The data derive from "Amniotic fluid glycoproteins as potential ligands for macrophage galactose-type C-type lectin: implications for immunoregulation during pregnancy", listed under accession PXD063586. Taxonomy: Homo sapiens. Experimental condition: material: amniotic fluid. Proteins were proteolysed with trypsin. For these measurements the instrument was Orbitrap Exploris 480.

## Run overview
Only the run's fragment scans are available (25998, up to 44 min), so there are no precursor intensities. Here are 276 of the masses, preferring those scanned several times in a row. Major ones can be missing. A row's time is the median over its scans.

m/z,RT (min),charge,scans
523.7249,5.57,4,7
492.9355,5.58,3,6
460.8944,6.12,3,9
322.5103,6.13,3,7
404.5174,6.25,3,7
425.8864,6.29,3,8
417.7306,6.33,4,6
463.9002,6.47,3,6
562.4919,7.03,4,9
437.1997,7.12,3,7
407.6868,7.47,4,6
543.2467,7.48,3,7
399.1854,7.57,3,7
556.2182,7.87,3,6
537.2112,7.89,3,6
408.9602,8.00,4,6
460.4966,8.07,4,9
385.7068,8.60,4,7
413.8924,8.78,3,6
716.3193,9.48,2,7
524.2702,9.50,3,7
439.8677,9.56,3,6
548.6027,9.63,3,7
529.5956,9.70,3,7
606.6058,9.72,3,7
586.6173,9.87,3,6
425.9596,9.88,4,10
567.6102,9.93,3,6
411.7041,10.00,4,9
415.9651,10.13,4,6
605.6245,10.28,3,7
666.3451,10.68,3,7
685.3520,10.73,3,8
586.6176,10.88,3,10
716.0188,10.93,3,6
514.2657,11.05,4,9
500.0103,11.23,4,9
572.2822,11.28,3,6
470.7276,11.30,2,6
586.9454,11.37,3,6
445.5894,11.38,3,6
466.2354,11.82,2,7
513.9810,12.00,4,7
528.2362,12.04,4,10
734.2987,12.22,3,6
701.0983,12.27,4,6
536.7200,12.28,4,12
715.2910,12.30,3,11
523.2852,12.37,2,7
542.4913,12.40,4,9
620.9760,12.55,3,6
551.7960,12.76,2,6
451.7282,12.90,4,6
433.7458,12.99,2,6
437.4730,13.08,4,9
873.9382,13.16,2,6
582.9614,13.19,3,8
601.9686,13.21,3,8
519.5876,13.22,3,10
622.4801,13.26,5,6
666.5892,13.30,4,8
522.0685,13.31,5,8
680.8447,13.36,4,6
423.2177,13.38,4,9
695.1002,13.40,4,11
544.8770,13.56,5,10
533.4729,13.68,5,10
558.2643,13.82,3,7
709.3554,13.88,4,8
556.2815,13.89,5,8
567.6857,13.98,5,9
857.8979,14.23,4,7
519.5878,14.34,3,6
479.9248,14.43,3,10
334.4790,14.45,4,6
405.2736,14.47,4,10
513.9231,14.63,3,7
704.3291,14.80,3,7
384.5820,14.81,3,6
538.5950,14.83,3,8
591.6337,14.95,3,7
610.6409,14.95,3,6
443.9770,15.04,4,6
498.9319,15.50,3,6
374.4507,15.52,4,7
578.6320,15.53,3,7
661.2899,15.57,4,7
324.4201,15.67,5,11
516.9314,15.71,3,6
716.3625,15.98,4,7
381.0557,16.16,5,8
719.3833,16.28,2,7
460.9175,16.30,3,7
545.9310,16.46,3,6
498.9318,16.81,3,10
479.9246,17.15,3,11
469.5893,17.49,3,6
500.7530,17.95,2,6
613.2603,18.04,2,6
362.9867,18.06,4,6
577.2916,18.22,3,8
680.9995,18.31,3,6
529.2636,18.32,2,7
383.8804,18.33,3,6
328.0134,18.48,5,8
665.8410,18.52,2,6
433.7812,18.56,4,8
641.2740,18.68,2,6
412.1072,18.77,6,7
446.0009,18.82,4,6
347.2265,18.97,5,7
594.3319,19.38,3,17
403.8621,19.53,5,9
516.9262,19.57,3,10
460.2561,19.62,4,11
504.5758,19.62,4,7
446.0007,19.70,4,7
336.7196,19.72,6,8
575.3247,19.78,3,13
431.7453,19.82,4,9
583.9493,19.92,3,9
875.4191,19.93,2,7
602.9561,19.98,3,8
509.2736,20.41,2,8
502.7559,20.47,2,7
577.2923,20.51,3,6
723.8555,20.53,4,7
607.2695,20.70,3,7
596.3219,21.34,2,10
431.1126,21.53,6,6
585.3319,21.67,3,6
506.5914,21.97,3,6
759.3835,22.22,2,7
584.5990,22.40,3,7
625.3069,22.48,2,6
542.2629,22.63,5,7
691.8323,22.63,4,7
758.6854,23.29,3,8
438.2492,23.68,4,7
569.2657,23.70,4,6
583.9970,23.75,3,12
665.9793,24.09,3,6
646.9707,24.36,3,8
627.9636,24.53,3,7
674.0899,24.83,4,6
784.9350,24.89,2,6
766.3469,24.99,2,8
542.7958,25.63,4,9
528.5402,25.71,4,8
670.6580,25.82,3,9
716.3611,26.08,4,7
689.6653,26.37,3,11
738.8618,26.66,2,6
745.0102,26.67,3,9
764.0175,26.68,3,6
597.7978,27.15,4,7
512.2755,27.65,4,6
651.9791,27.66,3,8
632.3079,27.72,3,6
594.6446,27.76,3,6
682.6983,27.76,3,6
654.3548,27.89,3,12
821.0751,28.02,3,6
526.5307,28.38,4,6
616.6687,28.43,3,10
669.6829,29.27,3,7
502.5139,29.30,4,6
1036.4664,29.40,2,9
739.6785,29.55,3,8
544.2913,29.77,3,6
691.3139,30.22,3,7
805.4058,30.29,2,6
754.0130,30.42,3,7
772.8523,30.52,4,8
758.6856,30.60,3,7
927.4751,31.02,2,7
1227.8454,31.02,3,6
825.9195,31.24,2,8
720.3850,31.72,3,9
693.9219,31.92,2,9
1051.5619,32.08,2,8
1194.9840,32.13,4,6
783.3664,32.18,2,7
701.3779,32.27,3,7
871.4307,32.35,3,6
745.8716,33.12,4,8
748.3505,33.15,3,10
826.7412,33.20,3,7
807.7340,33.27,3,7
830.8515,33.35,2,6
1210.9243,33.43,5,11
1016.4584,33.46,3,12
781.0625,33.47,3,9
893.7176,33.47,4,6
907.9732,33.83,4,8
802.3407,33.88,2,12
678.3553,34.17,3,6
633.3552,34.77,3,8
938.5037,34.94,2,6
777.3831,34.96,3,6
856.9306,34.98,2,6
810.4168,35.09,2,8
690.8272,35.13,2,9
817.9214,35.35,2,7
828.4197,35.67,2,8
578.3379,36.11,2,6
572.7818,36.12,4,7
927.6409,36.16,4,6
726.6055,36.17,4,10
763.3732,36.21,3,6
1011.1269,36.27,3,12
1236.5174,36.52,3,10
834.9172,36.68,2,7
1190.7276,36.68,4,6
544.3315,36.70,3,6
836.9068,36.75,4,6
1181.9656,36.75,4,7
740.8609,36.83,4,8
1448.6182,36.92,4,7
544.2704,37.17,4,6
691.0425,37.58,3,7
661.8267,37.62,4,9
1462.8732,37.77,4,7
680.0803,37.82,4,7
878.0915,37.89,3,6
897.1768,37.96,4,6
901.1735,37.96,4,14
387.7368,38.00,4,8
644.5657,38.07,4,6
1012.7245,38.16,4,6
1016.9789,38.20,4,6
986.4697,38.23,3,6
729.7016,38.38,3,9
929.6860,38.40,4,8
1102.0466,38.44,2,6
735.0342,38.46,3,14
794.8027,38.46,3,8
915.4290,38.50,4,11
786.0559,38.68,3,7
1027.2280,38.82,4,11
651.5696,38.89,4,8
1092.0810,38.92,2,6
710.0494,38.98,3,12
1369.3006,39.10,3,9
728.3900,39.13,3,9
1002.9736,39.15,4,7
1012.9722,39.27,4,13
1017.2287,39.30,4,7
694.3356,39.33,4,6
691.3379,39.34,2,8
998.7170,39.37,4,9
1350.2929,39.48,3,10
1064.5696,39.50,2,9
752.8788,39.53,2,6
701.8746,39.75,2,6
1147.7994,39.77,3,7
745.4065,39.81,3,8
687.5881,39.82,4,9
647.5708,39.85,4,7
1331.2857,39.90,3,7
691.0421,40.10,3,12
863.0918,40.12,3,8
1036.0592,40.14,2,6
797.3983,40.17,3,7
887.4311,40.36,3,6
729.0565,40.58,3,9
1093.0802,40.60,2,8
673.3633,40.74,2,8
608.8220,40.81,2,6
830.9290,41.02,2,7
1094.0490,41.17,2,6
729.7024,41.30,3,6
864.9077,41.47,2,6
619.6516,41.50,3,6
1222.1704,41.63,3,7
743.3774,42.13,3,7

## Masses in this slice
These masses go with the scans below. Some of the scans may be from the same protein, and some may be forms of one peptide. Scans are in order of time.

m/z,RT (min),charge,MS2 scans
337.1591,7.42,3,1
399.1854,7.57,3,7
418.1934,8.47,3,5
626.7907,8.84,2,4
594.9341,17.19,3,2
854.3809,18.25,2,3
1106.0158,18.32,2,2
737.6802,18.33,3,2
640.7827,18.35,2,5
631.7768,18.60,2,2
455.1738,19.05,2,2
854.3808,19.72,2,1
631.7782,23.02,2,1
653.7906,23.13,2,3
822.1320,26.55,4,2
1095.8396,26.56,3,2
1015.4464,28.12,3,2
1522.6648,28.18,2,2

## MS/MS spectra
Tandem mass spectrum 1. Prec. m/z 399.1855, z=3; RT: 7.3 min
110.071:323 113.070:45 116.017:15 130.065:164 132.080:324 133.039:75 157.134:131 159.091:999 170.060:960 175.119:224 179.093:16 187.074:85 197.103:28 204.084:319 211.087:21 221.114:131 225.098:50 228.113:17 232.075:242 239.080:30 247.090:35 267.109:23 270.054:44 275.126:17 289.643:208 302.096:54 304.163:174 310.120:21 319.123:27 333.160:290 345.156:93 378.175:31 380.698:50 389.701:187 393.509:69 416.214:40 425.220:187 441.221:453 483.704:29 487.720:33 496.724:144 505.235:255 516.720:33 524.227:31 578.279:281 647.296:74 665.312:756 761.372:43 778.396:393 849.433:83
Putative peptide: WC[+57.0215]ALSHHER 99%
Source protein: Serotransferrin (TF, P02787)
Fragment ions: [(175.119, "y1+"), (304.163, "y2+"), (441.221, "y3+"), (221.114, "y3++"), (578.279, "y4+"), (289.643, "y4++"), (665.312, "y5+"), (333.160, "y5++"), (778.396, "y6+"), (389.701, "y6++"), (849.433, "y7+"), (425.220, "y7++"), (505.235, "y8++"), (647.296, "y5-H2O+"), (761.372, "y6-NH3+"), (380.698, "y6-H2O++"), (416.214, "y7-H2O++"), (496.724, "y8-NH3++"), (319.123, "a2+"), (393.509, "prec-NH3+++"), (197.103, "internal SH-CO"), (225.098, "internal SH"), (232.075, "internal C[+57.0215]A"), (267.109, "internal HE"), (275.126, "internal HH"), (345.156, "internal C[+57.0215]AL"), (110.071, "imm. H"), (159.091, "imm. W")]

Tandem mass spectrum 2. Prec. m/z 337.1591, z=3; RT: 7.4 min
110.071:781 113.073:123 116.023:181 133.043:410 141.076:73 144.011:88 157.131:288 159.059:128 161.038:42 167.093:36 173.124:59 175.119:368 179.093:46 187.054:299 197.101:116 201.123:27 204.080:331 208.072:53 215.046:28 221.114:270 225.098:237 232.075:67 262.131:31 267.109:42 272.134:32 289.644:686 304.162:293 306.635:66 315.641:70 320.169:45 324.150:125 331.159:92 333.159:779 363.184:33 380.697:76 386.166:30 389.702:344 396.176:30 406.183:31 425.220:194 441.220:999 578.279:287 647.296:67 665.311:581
Compared with scan 1, the neutral mass is about 186.08 Da lighter. Shared peaks include scan 1's y3+, y3++, y4+, y4++, y5+, y5++, y6++ and y7++.
Putative peptide: C[+57.0215]ALSHHER 99%
Source protein: Serotransferrin (TF, P02787)
Fragment ions: [(175.119, "y1+"), (304.162, "y2+"), (441.220, "y3+"), (221.114, "y3++"), (578.279, "y4+"), (289.644, "y4++"), (665.311, "y5+"), (333.159, "y5++"), (389.702, "y6++"), (425.220, "y7++"), (232.075, "b2+"), (647.296, "y5-H2O+"), (324.150, "y5-H2O++"), (380.697, "y6-H2O++"), (133.043, "a1+"), (204.080, "a2+"), (331.159, "prec-H2O+++"), (201.123, "internal LS"), (225.098, "internal SH"), (267.109, "internal HE"), (110.071, "imm. H")]

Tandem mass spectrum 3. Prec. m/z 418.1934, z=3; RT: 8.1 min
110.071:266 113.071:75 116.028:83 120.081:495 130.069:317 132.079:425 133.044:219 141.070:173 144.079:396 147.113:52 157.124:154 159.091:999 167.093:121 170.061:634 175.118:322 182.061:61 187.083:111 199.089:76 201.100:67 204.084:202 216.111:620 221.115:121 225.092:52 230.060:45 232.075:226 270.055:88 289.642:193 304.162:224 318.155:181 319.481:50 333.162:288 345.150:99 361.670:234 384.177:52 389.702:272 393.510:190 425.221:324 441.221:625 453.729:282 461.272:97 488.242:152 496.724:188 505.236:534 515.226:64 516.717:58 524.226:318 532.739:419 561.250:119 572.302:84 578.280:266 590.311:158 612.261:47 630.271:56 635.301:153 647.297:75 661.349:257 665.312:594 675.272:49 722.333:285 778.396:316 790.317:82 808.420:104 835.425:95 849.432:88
Putative peptide: none found

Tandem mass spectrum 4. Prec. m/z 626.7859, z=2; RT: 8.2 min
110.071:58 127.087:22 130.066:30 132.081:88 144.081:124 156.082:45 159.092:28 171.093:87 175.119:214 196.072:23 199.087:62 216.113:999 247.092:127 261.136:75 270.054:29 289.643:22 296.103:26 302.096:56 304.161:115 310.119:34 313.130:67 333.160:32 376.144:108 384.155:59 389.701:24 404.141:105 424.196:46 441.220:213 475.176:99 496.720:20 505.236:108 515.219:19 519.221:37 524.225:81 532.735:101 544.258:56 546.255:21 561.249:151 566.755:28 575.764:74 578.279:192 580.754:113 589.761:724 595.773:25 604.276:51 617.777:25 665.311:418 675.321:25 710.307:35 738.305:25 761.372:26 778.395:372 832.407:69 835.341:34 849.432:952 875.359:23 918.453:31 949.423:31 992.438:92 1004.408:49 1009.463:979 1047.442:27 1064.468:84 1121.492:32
Against scan 1, this peptide measures about 57.02 Da heavier. Shared peaks include scan 1's y4+, y4++, y5+, y5++, y6+, y6++, y7+ and y8++.
Putative peptide: [+57.0215]-WC[+57.0215]ALSHHER 90%
Source protein: Serotransferrin (TF, P02787)
Fragment ions: [(175.119, "y1+"), (304.161, "y2+"), (441.220, "y3+"), (578.279, "y4+"), (289.643, "y4++"), (665.311, "y5+"), (333.160, "y5++"), (778.395, "y6+"), (389.701, "y6++"), (849.432, "y7+"), (1009.463, "y8+"), (505.236, "y8++"), (404.141, "b2+"), (475.176, "b3+"), (424.196, "y3-NH3+"), (561.249, "y4-NH3+"), (761.372, "y6-NH3+"), (832.407, "y7-NH3+"), (992.438, "y8-NH3+"), (496.720, "y8-NH3++"), (216.113, "a1+"), (376.144, "a2+"), (617.777, "prec-H2O++"), (110.071, "imm. H"), (159.092, "imm. W")]

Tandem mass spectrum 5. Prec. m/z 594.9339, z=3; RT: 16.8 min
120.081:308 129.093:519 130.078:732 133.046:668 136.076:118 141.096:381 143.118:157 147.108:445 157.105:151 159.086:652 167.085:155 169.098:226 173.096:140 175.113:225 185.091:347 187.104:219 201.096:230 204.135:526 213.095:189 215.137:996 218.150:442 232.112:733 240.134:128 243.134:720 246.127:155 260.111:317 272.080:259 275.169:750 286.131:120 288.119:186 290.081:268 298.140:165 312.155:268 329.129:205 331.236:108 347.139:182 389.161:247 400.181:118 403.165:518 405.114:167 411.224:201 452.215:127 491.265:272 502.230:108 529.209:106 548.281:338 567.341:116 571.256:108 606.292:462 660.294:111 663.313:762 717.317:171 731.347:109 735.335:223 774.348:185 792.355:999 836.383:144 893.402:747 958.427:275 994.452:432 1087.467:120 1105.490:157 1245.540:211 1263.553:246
Putative peptide: IEC[+57.0215]VSAETTEDC[+57.0215]IAK[+57.0215] 35%; else IEC[+57.0215]VSAETTE[+57.0215]DC[+57.0215]IAK 25%; else IEC[+57.0215]VSAETTED[+57.0215]C[+57.0215]IAK 15%; else anything else 25%
The peaks do not settle the modification site.
Source protein: Serotransferrin (TF, P02787), if the peptide is right
Fragment ions for the first candidate: [(204.135, "y1+"), (275.169, "y2+"), (548.281, "y4+"), (663.313, "y5+"), (792.355, "y6+"), (893.402, "y7+"), (994.452, "y8+"), (243.134, "b2+"), (403.165, "b3+"), (502.230, "b4+"), (774.348, "y6-H2O+"), (1105.490, "y9-H2O+"), (1263.553, "y11-H2O+"), (571.256, "b5-H2O+"), (215.137, "a2+"), (288.119, "internal SAE"), (329.129, "internal C[+57.0215]VS-H2O"), (347.139, "internal C[+57.0215]VS")]

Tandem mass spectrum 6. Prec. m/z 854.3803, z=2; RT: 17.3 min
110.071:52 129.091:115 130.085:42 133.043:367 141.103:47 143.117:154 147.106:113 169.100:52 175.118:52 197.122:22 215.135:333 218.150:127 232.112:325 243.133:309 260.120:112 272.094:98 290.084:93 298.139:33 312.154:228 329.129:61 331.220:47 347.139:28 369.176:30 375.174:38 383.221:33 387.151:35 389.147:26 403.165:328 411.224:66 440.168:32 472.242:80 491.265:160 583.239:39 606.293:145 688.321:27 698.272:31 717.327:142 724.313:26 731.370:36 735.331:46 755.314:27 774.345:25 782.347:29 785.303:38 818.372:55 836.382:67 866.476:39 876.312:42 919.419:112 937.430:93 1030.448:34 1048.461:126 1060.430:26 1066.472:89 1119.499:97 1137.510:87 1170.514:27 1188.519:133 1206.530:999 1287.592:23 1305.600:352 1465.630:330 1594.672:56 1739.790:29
Putative peptide: unidentified

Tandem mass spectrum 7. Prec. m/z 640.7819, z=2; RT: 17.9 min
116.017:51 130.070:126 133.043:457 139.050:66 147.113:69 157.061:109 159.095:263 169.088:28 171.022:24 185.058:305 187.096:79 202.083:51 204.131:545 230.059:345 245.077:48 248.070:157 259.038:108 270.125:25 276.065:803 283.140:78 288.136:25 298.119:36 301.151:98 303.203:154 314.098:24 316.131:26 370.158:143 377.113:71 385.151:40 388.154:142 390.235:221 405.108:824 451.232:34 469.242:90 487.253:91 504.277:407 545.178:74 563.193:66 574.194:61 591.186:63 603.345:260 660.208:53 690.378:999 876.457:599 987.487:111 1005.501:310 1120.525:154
Putative peptide: C[+57.0215]DEWSVNSVGK 99%
Source protein: Serotransferrin (TF, P02787)
Fragment ions: [(147.113, "y1+"), (303.203, "y3+"), (390.235, "y4+"), (504.277, "y5+"), (603.345, "y6+"), (690.378, "y7+"), (876.457, "y8+"), (1005.501, "y9+"), (1120.525, "y10+"), (276.065, "b2+"), (405.108, "b3+"), (591.186, "b4+"), (487.253, "y5-NH3+"), (987.487, "y9-H2O+"), (660.208, "b5-H2O+"), (133.043, "a1+"), (248.070, "a2+"), (377.113, "a3+"), (563.193, "a4+"), (202.083, "internal NS"), (245.077, "internal DE"), (283.140, "internal SVN-H2O"), (288.136, "internal EW-CO"), (298.119, "internal EW-H2O"), (301.151, "internal SVN"), (316.131, "internal EW")]

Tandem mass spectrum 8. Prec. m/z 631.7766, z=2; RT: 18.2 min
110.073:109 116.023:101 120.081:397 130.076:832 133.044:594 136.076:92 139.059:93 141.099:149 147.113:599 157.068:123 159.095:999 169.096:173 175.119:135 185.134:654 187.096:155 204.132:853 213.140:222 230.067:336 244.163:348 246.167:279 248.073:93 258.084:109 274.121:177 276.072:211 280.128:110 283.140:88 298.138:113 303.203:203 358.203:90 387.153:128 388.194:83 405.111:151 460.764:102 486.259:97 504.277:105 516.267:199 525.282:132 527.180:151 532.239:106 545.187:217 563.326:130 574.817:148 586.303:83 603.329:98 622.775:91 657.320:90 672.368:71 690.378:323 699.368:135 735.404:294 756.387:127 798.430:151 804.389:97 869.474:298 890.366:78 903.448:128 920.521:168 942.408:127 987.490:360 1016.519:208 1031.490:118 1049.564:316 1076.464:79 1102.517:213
Putative peptide: no confident match

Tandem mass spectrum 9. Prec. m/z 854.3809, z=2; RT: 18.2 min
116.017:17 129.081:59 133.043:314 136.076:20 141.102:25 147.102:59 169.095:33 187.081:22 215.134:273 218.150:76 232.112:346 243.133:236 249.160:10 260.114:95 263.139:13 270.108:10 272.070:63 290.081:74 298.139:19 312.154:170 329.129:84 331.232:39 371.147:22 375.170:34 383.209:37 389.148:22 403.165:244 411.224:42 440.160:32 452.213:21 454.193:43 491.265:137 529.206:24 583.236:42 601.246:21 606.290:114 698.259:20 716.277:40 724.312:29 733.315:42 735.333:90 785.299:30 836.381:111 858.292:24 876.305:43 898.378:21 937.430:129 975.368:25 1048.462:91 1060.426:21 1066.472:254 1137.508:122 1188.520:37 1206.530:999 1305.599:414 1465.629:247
Putative peptide: IEC[+57.0215]VS[-18.0106]AETTEDC[+57.0215]IAK 90%
Source protein: Serotransferrin (TF, P02787)
Fragment ions: [(218.150, "y2+"), (331.232, "y3+"), (491.265, "y4+"), (606.290, "y5+"), (735.333, "y6+"), (836.381, "y7+"), (937.430, "y8+"), (1066.472, "y9+"), (1137.508, "y10+"), (1206.530, "y11+"), (1305.599, "y12+"), (1465.629, "y13+"), (733.315, "y13++"), (243.133, "b2+"), (403.165, "b3+"), (1048.462, "y9-H2O+"), (1188.520, "y11-H2O+"), (724.312, "y13-H2O++"), (375.170, "a3+"), (270.108, "internal S[-18.0106]AE"), (272.070, "internal EC[+57.0215]-H2O"), (290.081, "internal EC[+57.0215]"), (329.129, "internal C[+57.0215]VS[-18.0106]"), (389.148, "internal EC[+57.0215]V"), (133.043, "imm. C(cam)")]

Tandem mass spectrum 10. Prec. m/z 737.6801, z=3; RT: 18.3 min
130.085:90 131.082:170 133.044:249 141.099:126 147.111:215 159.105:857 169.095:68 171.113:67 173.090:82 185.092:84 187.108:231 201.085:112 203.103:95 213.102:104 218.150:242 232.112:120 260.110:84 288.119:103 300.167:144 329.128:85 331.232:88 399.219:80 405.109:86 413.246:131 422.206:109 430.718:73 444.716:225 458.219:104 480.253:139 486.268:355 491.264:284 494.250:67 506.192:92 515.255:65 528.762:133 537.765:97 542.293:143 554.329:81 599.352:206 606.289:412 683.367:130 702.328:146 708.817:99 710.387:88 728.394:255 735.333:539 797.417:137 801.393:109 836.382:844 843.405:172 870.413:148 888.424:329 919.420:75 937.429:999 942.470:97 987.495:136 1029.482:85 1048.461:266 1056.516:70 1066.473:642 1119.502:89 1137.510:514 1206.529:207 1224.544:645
Relative to scan 9, this peptide measures about 503.27 Da heavier. Recurring here: that scan's y3+, y4+, y5+, y6+, y7+, y8+, y9+ and y10+.
Putative peptide: NSVGKIEC[+57.0215]VSAETTEDC[+57.0215]IAK 99%
Source protein: Serotransferrin (TF, P02787)
Fragment ions: [(147.111, "y1+"), (218.150, "y2+"), (331.232, "y3+"), (491.264, "y4+"), (606.289, "y5+"), (735.333, "y6+"), (836.382, "y7+"), (937.429, "y8+"), (1066.473, "y9+"), (1137.510, "y10+"), (1224.544, "y11+"), (486.268, "b5+"), (599.352, "b6+"), (728.394, "b7+"), (888.424, "b8+"), (444.716, "b8++"), (987.495, "b9+"), (494.250, "b9++"), (537.765, "b10++"), (130.085, "y1-NH3+"), (919.420, "y8-H2O+"), (1048.461, "y9-H2O+"), (1119.502, "y10-H2O+"), (1206.529, "y11-H2O+"), (710.387, "b7-H2O+"), (870.413, "b8-H2O+"), (1056.516, "b10-H2O+"), (528.762, "b10-H2O++"), (169.095, "internal SV-H2O"), (185.092, "internal TT-H2O"), (187.108, "internal SV"), (203.103, "internal TT"), (288.119, "internal SAE"), (405.109, "internal EDC[+57.0215]"), (133.044, "imm. C(cam)")]

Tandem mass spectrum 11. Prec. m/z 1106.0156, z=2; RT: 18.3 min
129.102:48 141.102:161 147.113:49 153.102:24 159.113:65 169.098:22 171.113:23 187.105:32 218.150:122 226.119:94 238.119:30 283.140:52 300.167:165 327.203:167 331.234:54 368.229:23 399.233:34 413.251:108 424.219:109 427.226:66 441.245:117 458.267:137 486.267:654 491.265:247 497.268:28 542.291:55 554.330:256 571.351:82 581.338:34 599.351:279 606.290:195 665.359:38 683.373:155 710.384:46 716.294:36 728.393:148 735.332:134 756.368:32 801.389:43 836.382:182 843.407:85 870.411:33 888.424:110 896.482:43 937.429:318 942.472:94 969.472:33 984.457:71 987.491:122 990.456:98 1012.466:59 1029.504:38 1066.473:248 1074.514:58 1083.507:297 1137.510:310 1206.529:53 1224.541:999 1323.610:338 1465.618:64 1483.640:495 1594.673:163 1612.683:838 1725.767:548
Same neutral mass as scan 10, in a different charge state and at about the same time. The peaks in common include scan 10's y4+, y5+, y6+, y7+, y8+, y9+, y10+ and y11+.
Putative peptide: NSVGKIEC[+57.0215]VSAETTEDC[+57.0215]IAK 99%
Source protein: Serotransferrin (TF, P02787)
Fragment ions: [(147.113, "y1+"), (218.150, "y2+"), (331.234, "y3+"), (491.265, "y4+"), (606.290, "y5+"), (735.332, "y6+"), (836.382, "y7+"), (937.429, "y8+"), (1066.473, "y9+"), (1137.510, "y10+"), (1224.541, "y11+"), (1323.610, "y12+"), (1483.640, "y13+"), (1612.683, "y14+"), (1725.767, "y15+"), (486.267, "b5+"), (599.351, "b6+"), (728.393, "b7+"), (888.424, "b8+"), (987.491, "b9+"), (129.102, "y1-H2O+"), (1206.529, "y11-H2O+"), (1465.618, "y13-H2O+"), (1594.673, "y14-H2O+"), (283.140, "b3-H2O+"), (581.338, "b6-H2O+"), (710.384, "b7-H2O+"), (870.411, "b8-H2O+")]

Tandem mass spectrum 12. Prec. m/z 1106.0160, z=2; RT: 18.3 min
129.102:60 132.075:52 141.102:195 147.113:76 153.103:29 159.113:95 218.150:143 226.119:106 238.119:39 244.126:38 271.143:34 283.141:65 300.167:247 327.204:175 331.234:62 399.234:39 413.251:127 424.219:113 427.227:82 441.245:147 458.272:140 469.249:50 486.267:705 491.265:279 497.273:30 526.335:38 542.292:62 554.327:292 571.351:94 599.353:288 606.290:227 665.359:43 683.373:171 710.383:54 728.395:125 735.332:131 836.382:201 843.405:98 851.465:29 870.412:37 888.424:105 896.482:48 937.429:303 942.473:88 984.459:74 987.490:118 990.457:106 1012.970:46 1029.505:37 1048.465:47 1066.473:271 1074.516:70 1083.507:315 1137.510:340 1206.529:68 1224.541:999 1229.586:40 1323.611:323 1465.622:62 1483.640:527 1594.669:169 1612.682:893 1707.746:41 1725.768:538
The same precursor as scan 11 and at about the same time. Shared peaks include scan 11's y8+, y9+, y10+, y11+, y12+, y13+, y14+ and y15+.
Putative peptide: NSVGKIEC[+57.0215]VSAETTEDC[+57.0215]IAK 99%
Source protein: Serotransferrin (TF, P02787)
Fragment ions: [(147.113, "y1+"), (218.150, "y2+"), (331.234, "y3+"), (491.265, "y4+"), (606.290, "y5+"), (735.332, "y6+"), (836.382, "y7+"), (937.429, "y8+"), (1066.473, "y9+"), (1137.510, "y10+"), (1224.541, "y11+"), (1323.611, "y12+"), (1483.640, "y13+"), (1612.682, "y14+"), (1725.768, "y15+"), (486.267, "b5+"), (599.353, "b6+"), (728.395, "b7+"), (888.424, "b8+"), (987.490, "b9+"), (1074.516, "b10+"), (129.102, "y1-H2O+"), (1048.465, "y9-H2O+"), (1206.529, "y11-H2O+"), (1465.622, "y13-H2O+"), (1594.669, "y14-H2O+"), (1707.746, "y15-H2O+"), (283.141, "b3-H2O+"), (710.383, "b7-H2O+"), (870.412, "b8-H2O+"), (458.272, "a5+")]

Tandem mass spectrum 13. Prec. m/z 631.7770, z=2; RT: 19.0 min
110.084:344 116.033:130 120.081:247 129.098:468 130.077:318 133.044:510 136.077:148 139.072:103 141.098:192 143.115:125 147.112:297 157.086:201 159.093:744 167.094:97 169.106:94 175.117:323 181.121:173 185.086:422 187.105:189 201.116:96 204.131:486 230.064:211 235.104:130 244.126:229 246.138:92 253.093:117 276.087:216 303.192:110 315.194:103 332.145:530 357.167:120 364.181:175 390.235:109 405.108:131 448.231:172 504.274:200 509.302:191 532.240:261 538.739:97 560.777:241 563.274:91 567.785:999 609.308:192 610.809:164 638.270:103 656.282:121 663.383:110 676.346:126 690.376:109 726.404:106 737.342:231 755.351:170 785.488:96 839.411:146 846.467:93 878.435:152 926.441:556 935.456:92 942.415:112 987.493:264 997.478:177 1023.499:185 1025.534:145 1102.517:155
Putative peptide: C[+57.0215]DEWS[-18.0106]VNSVGK 45%; else C[+57.0215]DE[-18.0106]WSVNSVGK 15%; else C[+57.0215]D[-18.0106]EWSVNSVGK 5%; else anything else 35%
The peaks do not settle the modification site.
Source protein: Serotransferrin (TF, P02787), if the peptide is right
Fragment ions for the first candidate: [(147.112, "y1+"), (204.131, "y2+"), (390.235, "y4+"), (504.274, "y5+"), (987.493, "y9+"), (1102.517, "y10+"), (405.108, "b3+"), (187.105, "y2-NH3+"), (244.126, "y5-NH3++"), (133.044, "a1+"), (159.093, "imm. W")]

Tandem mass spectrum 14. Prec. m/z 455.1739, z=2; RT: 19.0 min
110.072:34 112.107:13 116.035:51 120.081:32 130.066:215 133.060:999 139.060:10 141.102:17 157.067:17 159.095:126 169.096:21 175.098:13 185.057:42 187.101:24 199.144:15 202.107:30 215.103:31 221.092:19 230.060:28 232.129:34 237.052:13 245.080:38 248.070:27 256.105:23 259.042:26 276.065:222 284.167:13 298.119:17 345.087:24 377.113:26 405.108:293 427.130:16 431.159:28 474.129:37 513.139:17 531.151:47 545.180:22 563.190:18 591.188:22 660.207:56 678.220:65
Against scan 7, this peptide measures about 371.22 Da lighter. The peaks in common include scan 7's b2+, b3+ and b4+. Shifted by that mass: that scan's y5+ to 133.060 (y1+ here), y6+ to 232.129 (y2+ here).
Putative peptide: C[+57.0215]DEWSVN 95%
Source protein: Serotransferrin (TF, P02787)
Fragment ions: [(133.060, "y1+"), (232.129, "y2+"), (276.065, "b2+"), (405.108, "b3+"), (591.188, "b4+"), (678.220, "b5+"), (116.035, "y1-NH3+"), (215.103, "y2-NH3+"), (660.207, "b5-H2O+"), (248.070, "a2+"), (377.113, "a3+"), (563.190, "a4+"), (431.159, "internal DEW")]

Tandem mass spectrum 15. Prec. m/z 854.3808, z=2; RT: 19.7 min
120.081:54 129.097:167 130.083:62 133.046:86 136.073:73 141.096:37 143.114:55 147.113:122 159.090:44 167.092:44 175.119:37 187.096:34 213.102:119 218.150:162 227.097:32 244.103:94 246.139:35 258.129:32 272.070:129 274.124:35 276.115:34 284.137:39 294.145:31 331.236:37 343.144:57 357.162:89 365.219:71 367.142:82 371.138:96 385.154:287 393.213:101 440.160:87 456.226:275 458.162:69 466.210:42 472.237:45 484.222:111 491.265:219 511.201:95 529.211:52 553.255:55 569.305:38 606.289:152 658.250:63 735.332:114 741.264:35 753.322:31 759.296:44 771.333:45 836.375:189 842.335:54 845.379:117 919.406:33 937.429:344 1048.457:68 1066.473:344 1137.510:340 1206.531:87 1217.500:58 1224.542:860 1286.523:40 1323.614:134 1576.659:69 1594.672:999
The same precursor as scan 9. A modification may sit on another residue here, which would move the fragments between the two sites. Recurring here: scan 9's y3+, y4+, y5+, y6+, y7+, y8+, y9+ and y10+.
Putative peptide: IE[-18.0106]C[+57.0215]VSAETTEDC[+57.0215]IAK 90%
Source protein: Serotransferrin (TF, P02787)
Fragment ions: [(147.113, "y1+"), (218.150, "y2+"), (331.236, "y3+"), (491.265, "y4+"), (606.289, "y5+"), (735.332, "y6+"), (836.375, "y7+"), (937.429, "y8+"), (1066.473, "y9+"), (1137.510, "y10+"), (1224.542, "y11+"), (1323.614, "y12+"), (1594.672, "y14+"), (385.154, "b3+"), (484.222, "b4+"), (771.333, "b7+"), (1217.500, "b11+"), (1048.457, "y9-H2O+"), (1206.531, "y11-H2O+"), (1576.659, "y14-H2O+"), (367.142, "b3-H2O+"), (466.210, "b4-H2O+"), (753.322, "b7-H2O+"), (357.162, "a3+"), (456.226, "a4+"), (845.379, "prec-H2O++"), (272.070, "internal E[-18.0106]C[+57.0215]"), (274.124, "internal C[+57.0215]I"), (371.138, "internal E[-18.0106]C[+57.0215]V")]

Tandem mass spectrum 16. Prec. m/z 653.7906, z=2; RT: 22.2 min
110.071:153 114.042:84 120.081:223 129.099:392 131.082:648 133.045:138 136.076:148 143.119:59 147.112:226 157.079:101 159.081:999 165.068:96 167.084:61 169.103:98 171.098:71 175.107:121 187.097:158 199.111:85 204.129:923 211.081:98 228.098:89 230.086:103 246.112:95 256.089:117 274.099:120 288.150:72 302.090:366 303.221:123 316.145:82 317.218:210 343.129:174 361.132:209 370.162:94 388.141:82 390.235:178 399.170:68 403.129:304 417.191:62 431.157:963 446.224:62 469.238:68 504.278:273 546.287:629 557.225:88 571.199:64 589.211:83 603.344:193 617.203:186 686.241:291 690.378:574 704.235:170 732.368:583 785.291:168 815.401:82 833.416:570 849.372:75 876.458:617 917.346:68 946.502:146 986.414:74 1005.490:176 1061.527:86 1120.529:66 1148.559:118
Against scan 7, the neutral mass is about 26.02 Da heavier. Recurring here: that scan's y1+, y4+, y5+, y6+, y7+, y8+ and y10+. Moved by the same mass: that scan's b4+ to 617.203.
Putative peptide: [+26.0157]-C[+57.0215]DEWSVNSVGK 90%
Source protein: Serotransferrin (TF, P02787)
Fragment ions: [(147.112, "y1+"), (390.235, "y4+"), (504.278, "y5+"), (603.344, "y6+"), (690.378, "y7+"), (876.458, "y8+"), (1120.529, "y10+"), (617.203, "b4+"), (704.235, "b5+"), (917.346, "b7+"), (785.291, "b6-H2O+"), (403.129, "a3+"), (589.211, "a4+"), (431.157, "internal DEW"), (133.045, "imm. C(cam)")]

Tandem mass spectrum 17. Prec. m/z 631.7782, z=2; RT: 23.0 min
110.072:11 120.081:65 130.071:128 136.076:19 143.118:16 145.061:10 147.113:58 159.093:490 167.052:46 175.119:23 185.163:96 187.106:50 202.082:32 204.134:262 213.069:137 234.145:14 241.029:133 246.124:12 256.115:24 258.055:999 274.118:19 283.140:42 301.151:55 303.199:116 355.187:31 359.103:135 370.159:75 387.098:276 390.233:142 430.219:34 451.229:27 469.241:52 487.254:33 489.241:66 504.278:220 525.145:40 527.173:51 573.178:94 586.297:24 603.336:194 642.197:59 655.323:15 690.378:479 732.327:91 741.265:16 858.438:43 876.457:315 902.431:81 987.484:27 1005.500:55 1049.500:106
Against scan 7, the neutral mass is about 18.01 Da lighter. Recurring here: that scan's y1+, y3+, y4+, y5+, y7+, y8+ and y9+. Shifted by that mass: scan 7's b2+ to 258.055, b3+ to 387.098, b4+ to 573.178.
Putative peptide: C[+57.0215]D[-18.0106]EWSVNSVGK 90%
Source protein: Serotransferrin (TF, P02787)
Fragment ions: [(147.113, "y1+"), (204.134, "y2+"), (303.199, "y3+"), (390.233, "y4+"), (504.278, "y5+"), (690.378, "y7+"), (876.457, "y8+"), (1005.500, "y9+"), (258.055, "b2+"), (387.098, "b3+"), (573.178, "b4+"), (187.106, "y2-NH3+"), (487.254, "y5-NH3+"), (858.438, "y8-H2O+"), (430.219, "y8-NH3++"), (987.484, "y9-H2O+"), (642.197, "b5-H2O+"), (741.265, "b6-H2O+"), (359.103, "a3+"), (202.082, "internal NS"), (246.124, "internal WS-CO"), (274.118, "internal WS"), (283.140, "internal SVN-H2O"), (301.151, "internal SVN"), (159.093, "imm. W")]

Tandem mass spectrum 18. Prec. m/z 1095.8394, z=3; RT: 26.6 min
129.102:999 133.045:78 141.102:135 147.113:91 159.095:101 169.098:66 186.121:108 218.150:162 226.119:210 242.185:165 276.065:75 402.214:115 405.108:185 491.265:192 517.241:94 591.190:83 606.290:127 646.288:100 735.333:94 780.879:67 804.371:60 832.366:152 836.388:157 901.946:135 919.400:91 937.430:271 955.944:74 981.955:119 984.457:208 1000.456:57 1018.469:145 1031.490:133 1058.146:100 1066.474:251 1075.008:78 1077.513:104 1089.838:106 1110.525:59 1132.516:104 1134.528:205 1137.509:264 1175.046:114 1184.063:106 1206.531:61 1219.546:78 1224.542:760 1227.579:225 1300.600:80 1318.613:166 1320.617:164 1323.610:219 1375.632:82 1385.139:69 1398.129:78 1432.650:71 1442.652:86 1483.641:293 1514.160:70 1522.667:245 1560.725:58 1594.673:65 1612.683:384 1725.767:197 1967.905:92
Relative to scan 10, this peptide measures about 1074.48 Da heavier. The peaks in common include scan 10's y4+, y5+, y6+, y7+, y8+, y9+, y10+ and y11+. Shifted by that mass, divided by the ion's charge: scan 10's b8++ to 981.955 (b16++ here), b9++ to 1031.490 (b17++ here), b10++ to 1075.008 (b18++ here).
Putative peptide: LKC[+57.0215]DEWSVNSVGK[+57.0215]IEC[+57.0215]VSAETTEDC[+57.0215]IAK 90%
Source protein: Serotransferrin (TF, P02787)
Fragment ions: [(147.113, "y1+"), (218.150, "y2+"), (491.265, "y4+"), (606.290, "y5+"), (735.333, "y6+"), (836.388, "y7+"), (937.430, "y8+"), (1066.474, "y9+"), (1137.509, "y10+"), (1224.542, "y11+"), (1323.610, "y12+"), (1483.641, "y13+"), (1612.683, "y14+"), (1725.767, "y15+"), (955.944, "y16++"), (1967.905, "y17+"), (984.457, "y17++"), (1077.513, "y19++"), (1134.528, "y20++"), (1184.063, "y21++"), (1227.579, "y22++"), (1320.617, "y23++"), (1385.139, "y24++"), (1442.652, "y25++"), (1522.667, "y26++"), (1058.146, "y27+++"), (242.185, "b2+"), (402.214, "b3+"), (517.241, "b4+"), (646.288, "b5+"), (832.366, "b6+"), (919.400, "b7+"), (1018.469, "b8+"), (1132.516, "b9+"), (1219.546, "b10+"), (1318.613, "b11+"), (1375.632, "b12+"), (780.879, "b13++"), (901.946, "b15++"), (981.955, "b16++"), (1031.490, "b17++"), (1075.008, "b18++"), (1110.525, "b19++"), (1175.046, "b20++"), (1398.129, "b24++"), (129.102, "y1-H2O+"), (1206.531, "y11-H2O+"), (1594.673, "y14-H2O+"), (1514.160, "y26-NH3++"), (1000.456, "b8-H2O+"), (1300.600, "b11-H2O+"), (804.371, "a6+"), (1089.838, "prec-H2O+++"), (276.065, "internal C[+57.0215]D"), (405.108, "internal C[+57.0215]DE"), (591.190, "internal C[+57.0215]DEW")]

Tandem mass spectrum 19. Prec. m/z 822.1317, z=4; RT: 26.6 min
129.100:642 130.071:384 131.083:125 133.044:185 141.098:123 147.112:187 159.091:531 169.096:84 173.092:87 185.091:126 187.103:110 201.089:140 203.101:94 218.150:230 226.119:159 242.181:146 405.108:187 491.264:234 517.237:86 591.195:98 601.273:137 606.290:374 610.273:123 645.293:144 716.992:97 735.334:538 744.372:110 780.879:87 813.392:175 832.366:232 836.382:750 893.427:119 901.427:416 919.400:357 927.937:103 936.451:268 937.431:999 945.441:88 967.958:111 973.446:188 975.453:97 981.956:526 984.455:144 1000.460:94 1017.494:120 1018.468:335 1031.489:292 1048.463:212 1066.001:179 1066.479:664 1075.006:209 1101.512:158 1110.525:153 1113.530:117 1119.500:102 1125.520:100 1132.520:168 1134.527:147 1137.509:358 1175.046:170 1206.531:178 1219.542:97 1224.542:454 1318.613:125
The same neutral mass as scan 18, in a different charge state and at about the same time. The peaks in common include scan 18's y6+, y7+, y8+, y9+, y10+, y11+, y17++ and y20++.
Putative peptide: LKC[+57.0215]DEWSVNSVGK[+57.0215]IEC[+57.0215]VSAETTEDC[+57.0215]IAK 65%; else LKC[+57.0215]DEWSVNSVGKIE[+57.0215]C[+57.0215]VSAETTEDC[+57.0215]IAK 5%; else anything else 30%
The peaks do not settle the modification site.
Source protein: Serotransferrin (TF, P02787), if the peptide is right
Fragment ions for the first candidate: [(147.112, "y1+"), (218.150, "y2+"), (491.264, "y4+"), (606.290, "y5+"), (735.334, "y6+"), (836.382, "y7+"), (937.431, "y8+"), (1066.479, "y9+"), (1137.509, "y10+"), (1224.542, "y11+"), (984.455, "y17++"), (1134.527, "y20++"), (832.366, "b6+"), (919.400, "b7+"), (1018.468, "b8+"), (1132.520, "b9+"), (1219.542, "b10+"), (610.273, "b10++"), (1318.613, "b11+"), (780.879, "b13++"), (981.956, "b16++"), (1031.489, "b17++"), (1075.006, "b18++"), (1110.525, "b19++"), (1175.046, "b20++"), (1048.463, "y9-H2O+"), (1119.500, "y10-H2O+"), (1206.531, "y11-H2O+"), (975.453, "y17-H2O++"), (1125.520, "y20-H2O++"), (1000.460, "b8-H2O+"), (601.273, "b10-H2O++"), (893.427, "b15-NH3++"), (973.446, "b16-NH3++"), (1066.001, "b18-H2O++"), (1101.512, "b19-H2O++"), (173.092, "internal AE-CO"), (185.091, "internal TT-H2O"), (201.089, "internal AE"), (203.101, "internal TT"), (405.108, "internal C[+57.0215]DE"), (133.044, "imm. C(cam)"), (159.091, "imm. W")]

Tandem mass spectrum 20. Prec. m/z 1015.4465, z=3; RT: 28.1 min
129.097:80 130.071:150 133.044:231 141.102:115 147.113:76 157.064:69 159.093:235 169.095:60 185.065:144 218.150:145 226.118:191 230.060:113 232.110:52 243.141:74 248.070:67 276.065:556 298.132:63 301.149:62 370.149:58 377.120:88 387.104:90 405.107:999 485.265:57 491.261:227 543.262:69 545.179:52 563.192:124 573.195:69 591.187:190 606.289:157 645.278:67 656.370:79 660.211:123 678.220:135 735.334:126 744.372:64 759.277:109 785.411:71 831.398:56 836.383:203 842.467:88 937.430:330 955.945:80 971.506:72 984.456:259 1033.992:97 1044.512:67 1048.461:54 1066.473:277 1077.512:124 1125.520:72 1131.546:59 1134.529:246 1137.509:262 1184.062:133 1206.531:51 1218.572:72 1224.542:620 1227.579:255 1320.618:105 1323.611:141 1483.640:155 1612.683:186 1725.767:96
Compared with scan 18, this peptide measures about 241.18 Da lighter. Recurring here: scan 18's y15+, y16++, y17++, y19++, y20++, y21++, y22++ and y23++. Shifted by that mass: that scan's b4+ to 276.065 (b2+ here), b5+ to 405.107 (b3+ here), b6+ to 591.187 (b4+ here), b7+ to 678.220 (b5+ here).
Putative peptide: C[+57.0215]DEWSVNSVGK[+57.0215]IEC[+57.0215]VSAETTEDC[+57.0215]IAK 90%
Source protein: Serotransferrin (TF, P02787)
Fragment ions: [(147.113, "y1+"), (218.150, "y2+"), (491.261, "y4+"), (606.289, "y5+"), (735.334, "y6+"), (836.383, "y7+"), (937.430, "y8+"), (1066.473, "y9+"), (1137.509, "y10+"), (1224.542, "y11+"), (1323.611, "y12+"), (1483.640, "y13+"), (1612.683, "y14+"), (1725.767, "y15+"), (955.945, "y16++"), (984.456, "y17++"), (1033.992, "y18++"), (1077.512, "y19++"), (1134.529, "y20++"), (1184.062, "y21++"), (1227.579, "y22++"), (1320.618, "y23++"), (276.065, "b2+"), (405.107, "b3+"), (591.187, "b4+"), (678.220, "b5+"), (1048.461, "y9-H2O+"), (1206.531, "y11-H2O+"), (1125.520, "y20-H2O++"), (1218.572, "y22-H2O++"), (660.211, "b5-H2O+"), (759.277, "b6-H2O+"), (133.044, "a1+"), (248.070, "a2+"), (563.192, "a4+"), (301.149, "internal SVN"), (159.093, "imm. W")]

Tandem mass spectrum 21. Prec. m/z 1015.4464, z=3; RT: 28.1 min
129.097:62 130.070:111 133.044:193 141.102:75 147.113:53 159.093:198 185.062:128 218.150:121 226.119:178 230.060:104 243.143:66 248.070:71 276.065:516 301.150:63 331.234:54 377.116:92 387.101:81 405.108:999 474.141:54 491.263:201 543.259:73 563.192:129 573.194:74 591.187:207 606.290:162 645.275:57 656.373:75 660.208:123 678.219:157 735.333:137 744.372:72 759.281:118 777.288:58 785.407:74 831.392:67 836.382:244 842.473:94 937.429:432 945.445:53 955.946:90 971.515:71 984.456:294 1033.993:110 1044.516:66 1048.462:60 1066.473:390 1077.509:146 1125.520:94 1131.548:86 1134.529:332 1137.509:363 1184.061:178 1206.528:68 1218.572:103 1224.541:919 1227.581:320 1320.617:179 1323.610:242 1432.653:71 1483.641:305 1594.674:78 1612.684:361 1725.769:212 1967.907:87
The same precursor as scan 20 and at about the same time. The peaks in common include that scan's y16++, y17++, y18++, y19++, y20++, y21++, y22++ and y23++.
Putative peptide: C[+57.0215]DEWSVNSVGK[+57.0215]IEC[+57.0215]VSAETTEDC[+57.0215]IAK 90%
Source protein: Serotransferrin (TF, P02787)
Fragment ions: [(147.113, "y1+"), (218.150, "y2+"), (331.234, "y3+"), (491.263, "y4+"), (606.290, "y5+"), (735.333, "y6+"), (836.382, "y7+"), (937.429, "y8+"), (1066.473, "y9+"), (1137.509, "y10+"), (1224.541, "y11+"), (1323.610, "y12+"), (1483.641, "y13+"), (1612.684, "y14+"), (1725.769, "y15+"), (955.946, "y16++"), (1967.907, "y17+"), (984.456, "y17++"), (1033.993, "y18++"), (1077.509, "y19++"), (1134.529, "y20++"), (1184.061, "y21++"), (1227.581, "y22++"), (1320.617, "y23++"), (276.065, "b2+"), (405.108, "b3+"), (591.187, "b4+"), (678.219, "b5+"), (777.288, "b6+"), (1432.653, "b12+"), (1048.462, "y9-H2O+"), (1206.528, "y11-H2O+"), (1594.674, "y14-H2O+"), (1125.520, "y20-H2O++"), (1218.572, "y22-H2O++"), (387.101, "b3-H2O+"), (660.208, "b5-H2O+"), (759.281, "b6-H2O+"), (133.044, "a1+"), (248.070, "a2+"), (377.116, "a3+"), (563.192, "a4+"), (243.143, "internal GK[+57.0215]"), (301.150, "internal SVN"), (159.093, "imm. W")]

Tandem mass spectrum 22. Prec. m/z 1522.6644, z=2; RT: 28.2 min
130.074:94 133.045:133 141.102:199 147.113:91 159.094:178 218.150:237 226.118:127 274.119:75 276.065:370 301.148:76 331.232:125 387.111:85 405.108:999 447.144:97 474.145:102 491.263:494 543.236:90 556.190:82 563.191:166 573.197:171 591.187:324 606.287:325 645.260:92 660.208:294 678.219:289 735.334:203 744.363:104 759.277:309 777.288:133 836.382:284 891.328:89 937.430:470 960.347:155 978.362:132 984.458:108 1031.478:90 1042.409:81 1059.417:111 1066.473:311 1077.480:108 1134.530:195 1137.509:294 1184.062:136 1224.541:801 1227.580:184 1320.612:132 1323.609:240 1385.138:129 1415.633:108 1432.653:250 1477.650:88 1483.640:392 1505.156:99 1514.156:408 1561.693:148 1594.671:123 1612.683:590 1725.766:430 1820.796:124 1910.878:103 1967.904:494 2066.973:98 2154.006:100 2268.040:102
The same neutral mass as scan 21, at another charge and at about the same time. Shared peaks include that scan's y14+, y15+, y17+, y17++, y20++, y21++, y22++ and y23++.
Putative peptide: C[+57.0215]DEWSVNSVGK[+57.0215]IEC[+57.0215]VSAETTEDC[+57.0215]IAK 90%
Source protein: Serotransferrin (TF, P02787)
Fragment ions: [(147.113, "y1+"), (218.150, "y2+"), (331.232, "y3+"), (491.263, "y4+"), (606.287, "y5+"), (735.334, "y6+"), (836.382, "y7+"), (937.430, "y8+"), (1066.473, "y9+"), (1137.509, "y10+"), (1224.541, "y11+"), (1323.609, "y12+"), (1483.640, "y13+"), (1612.683, "y14+"), (1725.766, "y15+"), (1910.878, "y16+"), (1967.904, "y17+"), (984.458, "y17++"), (2066.973, "y18+"), (2154.006, "y19+"), (2268.040, "y20+"), (1134.530, "y20++"), (1184.062, "y21++"), (1227.580, "y22++"), (1320.612, "y23++"), (1385.138, "y24++"), (276.065, "b2+"), (405.108, "b3+"), (591.187, "b4+"), (678.219, "b5+"), (777.288, "b6+"), (891.328, "b7+"), (978.362, "b8+"), (1432.653, "b12+"), (1561.693, "b13+"), (1820.796, "b15+"), (1594.671, "y14-H2O+"), (660.208, "b5-H2O+"), (759.277, "b6-H2O+"), (960.347, "b8-H2O+"), (1059.417, "b9-H2O+"), (1415.633, "b12-NH3+"), (133.045, "a1+"), (563.191, "a4+"), (1514.156, "prec-NH3++"), (274.119, "internal WS"), (301.148, "internal SVN"), (159.094, "imm. W")]

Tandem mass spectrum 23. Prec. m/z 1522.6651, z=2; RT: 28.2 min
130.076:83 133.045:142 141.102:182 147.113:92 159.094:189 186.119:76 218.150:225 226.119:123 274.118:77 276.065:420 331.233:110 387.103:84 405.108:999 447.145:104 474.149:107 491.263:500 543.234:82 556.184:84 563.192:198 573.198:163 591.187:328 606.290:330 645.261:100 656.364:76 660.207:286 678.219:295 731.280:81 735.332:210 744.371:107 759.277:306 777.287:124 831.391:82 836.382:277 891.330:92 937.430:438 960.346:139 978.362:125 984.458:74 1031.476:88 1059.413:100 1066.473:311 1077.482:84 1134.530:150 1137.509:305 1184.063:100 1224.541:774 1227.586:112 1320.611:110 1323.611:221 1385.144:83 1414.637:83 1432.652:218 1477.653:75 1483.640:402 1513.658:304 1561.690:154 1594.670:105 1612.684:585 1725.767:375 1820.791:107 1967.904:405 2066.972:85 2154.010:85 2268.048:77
Same precursor as scan 22 and at about the same time. Shared peaks include that scan's y18+, y19+, y20+, y20++, y21++, y22++, y23++ and y24++.
Putative peptide: C[+57.0215]DEWSVNSVGK[+57.0215]IEC[+57.0215]VSAETTEDC[+57.0215]IAK 75%; else anything else 25%
Source protein: Serotransferrin (TF, P02787), if the peptide is right
Fragment ions: [(147.113, "y1+"), (218.150, "y2+"), (331.233, "y3+"), (491.263, "y4+"), (606.290, "y5+"), (735.332, "y6+"), (836.382, "y7+"), (937.430, "y8+"), (1066.473, "y9+"), (1137.509, "y10+"), (1224.541, "y11+"), (1323.611, "y12+"), (1483.640, "y13+"), (1612.684, "y14+"), (1725.767, "y15+"), (1967.904, "y17+"), (984.458, "y17++"), (2066.972, "y18+"), (2154.010, "y19+"), (2268.048, "y20+"), (1134.530, "y20++"), (1184.063, "y21++"), (1227.586, "y22++"), (1320.611, "y23++"), (1385.144, "y24++"), (276.065, "b2+"), (405.108, "b3+"), (591.187, "b4+"), (678.219, "b5+"), (777.287, "b6+"), (891.330, "b7+"), (978.362, "b8+"), (1432.652, "b12+"), (1561.690, "b13+"), (1820.791, "b15+"), (1594.670, "y14-H2O+"), (660.207, "b5-H2O+"), (759.277, "b6-H2O+"), (960.346, "b8-H2O+"), (1059.413, "b9-H2O+"), (1414.637, "b12-H2O+"), (133.045, "a1+"), (563.192, "a4+"), (1513.658, "prec-H2O++"), (274.118, "internal WS"), (159.094, "imm. W")]

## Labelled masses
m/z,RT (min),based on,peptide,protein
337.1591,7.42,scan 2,C[+57.0215]ALSHHER,TF
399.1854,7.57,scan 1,WC[+57.0215]ALSHHER,TF
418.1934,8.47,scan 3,not assigned,-
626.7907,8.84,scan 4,[+57.0215]-WC[+57.0215]ALSHHER,TF
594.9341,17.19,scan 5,IEC[+57.0215]VSAETTEDC[+57.0215]IAK[+57.0215] (only a guess),"TF, if the peptide is right"
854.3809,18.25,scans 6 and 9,IEC[+57.0215]VS[-18.0106]AETTEDC[+57.0215]IAK,TF
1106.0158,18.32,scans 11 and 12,NSVGKIEC[+57.0215]VSAETTEDC[+57.0215]IAK,TF
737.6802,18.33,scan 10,NSVGKIEC[+57.0215]VSAETTEDC[+57.0215]IAK,TF
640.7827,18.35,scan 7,C[+57.0215]DEWSVNSVGK,TF
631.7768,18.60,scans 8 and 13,C[+57.0215]DEWS[-18.0106]VNSVGK (only a guess),"TF, if the peptide is right"
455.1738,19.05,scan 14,C[+57.0215]DEWSVN,TF
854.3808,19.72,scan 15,IE[-18.0106]C[+57.0215]VSAETTEDC[+57.0215]IAK,TF
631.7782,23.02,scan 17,C[+57.0215]D[-18.0106]EWSVNSVGK,TF
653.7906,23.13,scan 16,[+26.0157]-C[+57.0215]DEWSVNSVGK,TF
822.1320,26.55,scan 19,LKC[+57.0215]DEWSVNSVGK[+57.0215]IEC[+57.0215]VSAETTEDC[+57.0215]IAK (uncertain),"TF, if the peptide is right"
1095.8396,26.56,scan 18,LKC[+57.0215]DEWSVNSVGK[+57.0215]IEC[+57.0215]VSAETTEDC[+57.0215]IAK,TF
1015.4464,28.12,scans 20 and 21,C[+57.0215]DEWSVNSVGK[+57.0215]IEC[+57.0215]VSAETTEDC[+57.0215]IAK,TF
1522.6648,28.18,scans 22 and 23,C[+57.0215]DEWSVNSVGK[+57.0215]IEC[+57.0215]VSAETTEDC[+57.0215]IAK,TF

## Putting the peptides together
- Scans 1, 2, 4, 7, 9, 10, 11, 12, 14, 15, 16, 17, 18, 20, 21 and 22: 8 peptides of Serotransferrin (TF, P02787). These scans cover residues 363-399 of its 698 residues. Scans 5, 13, 19 and 23 may belong here too.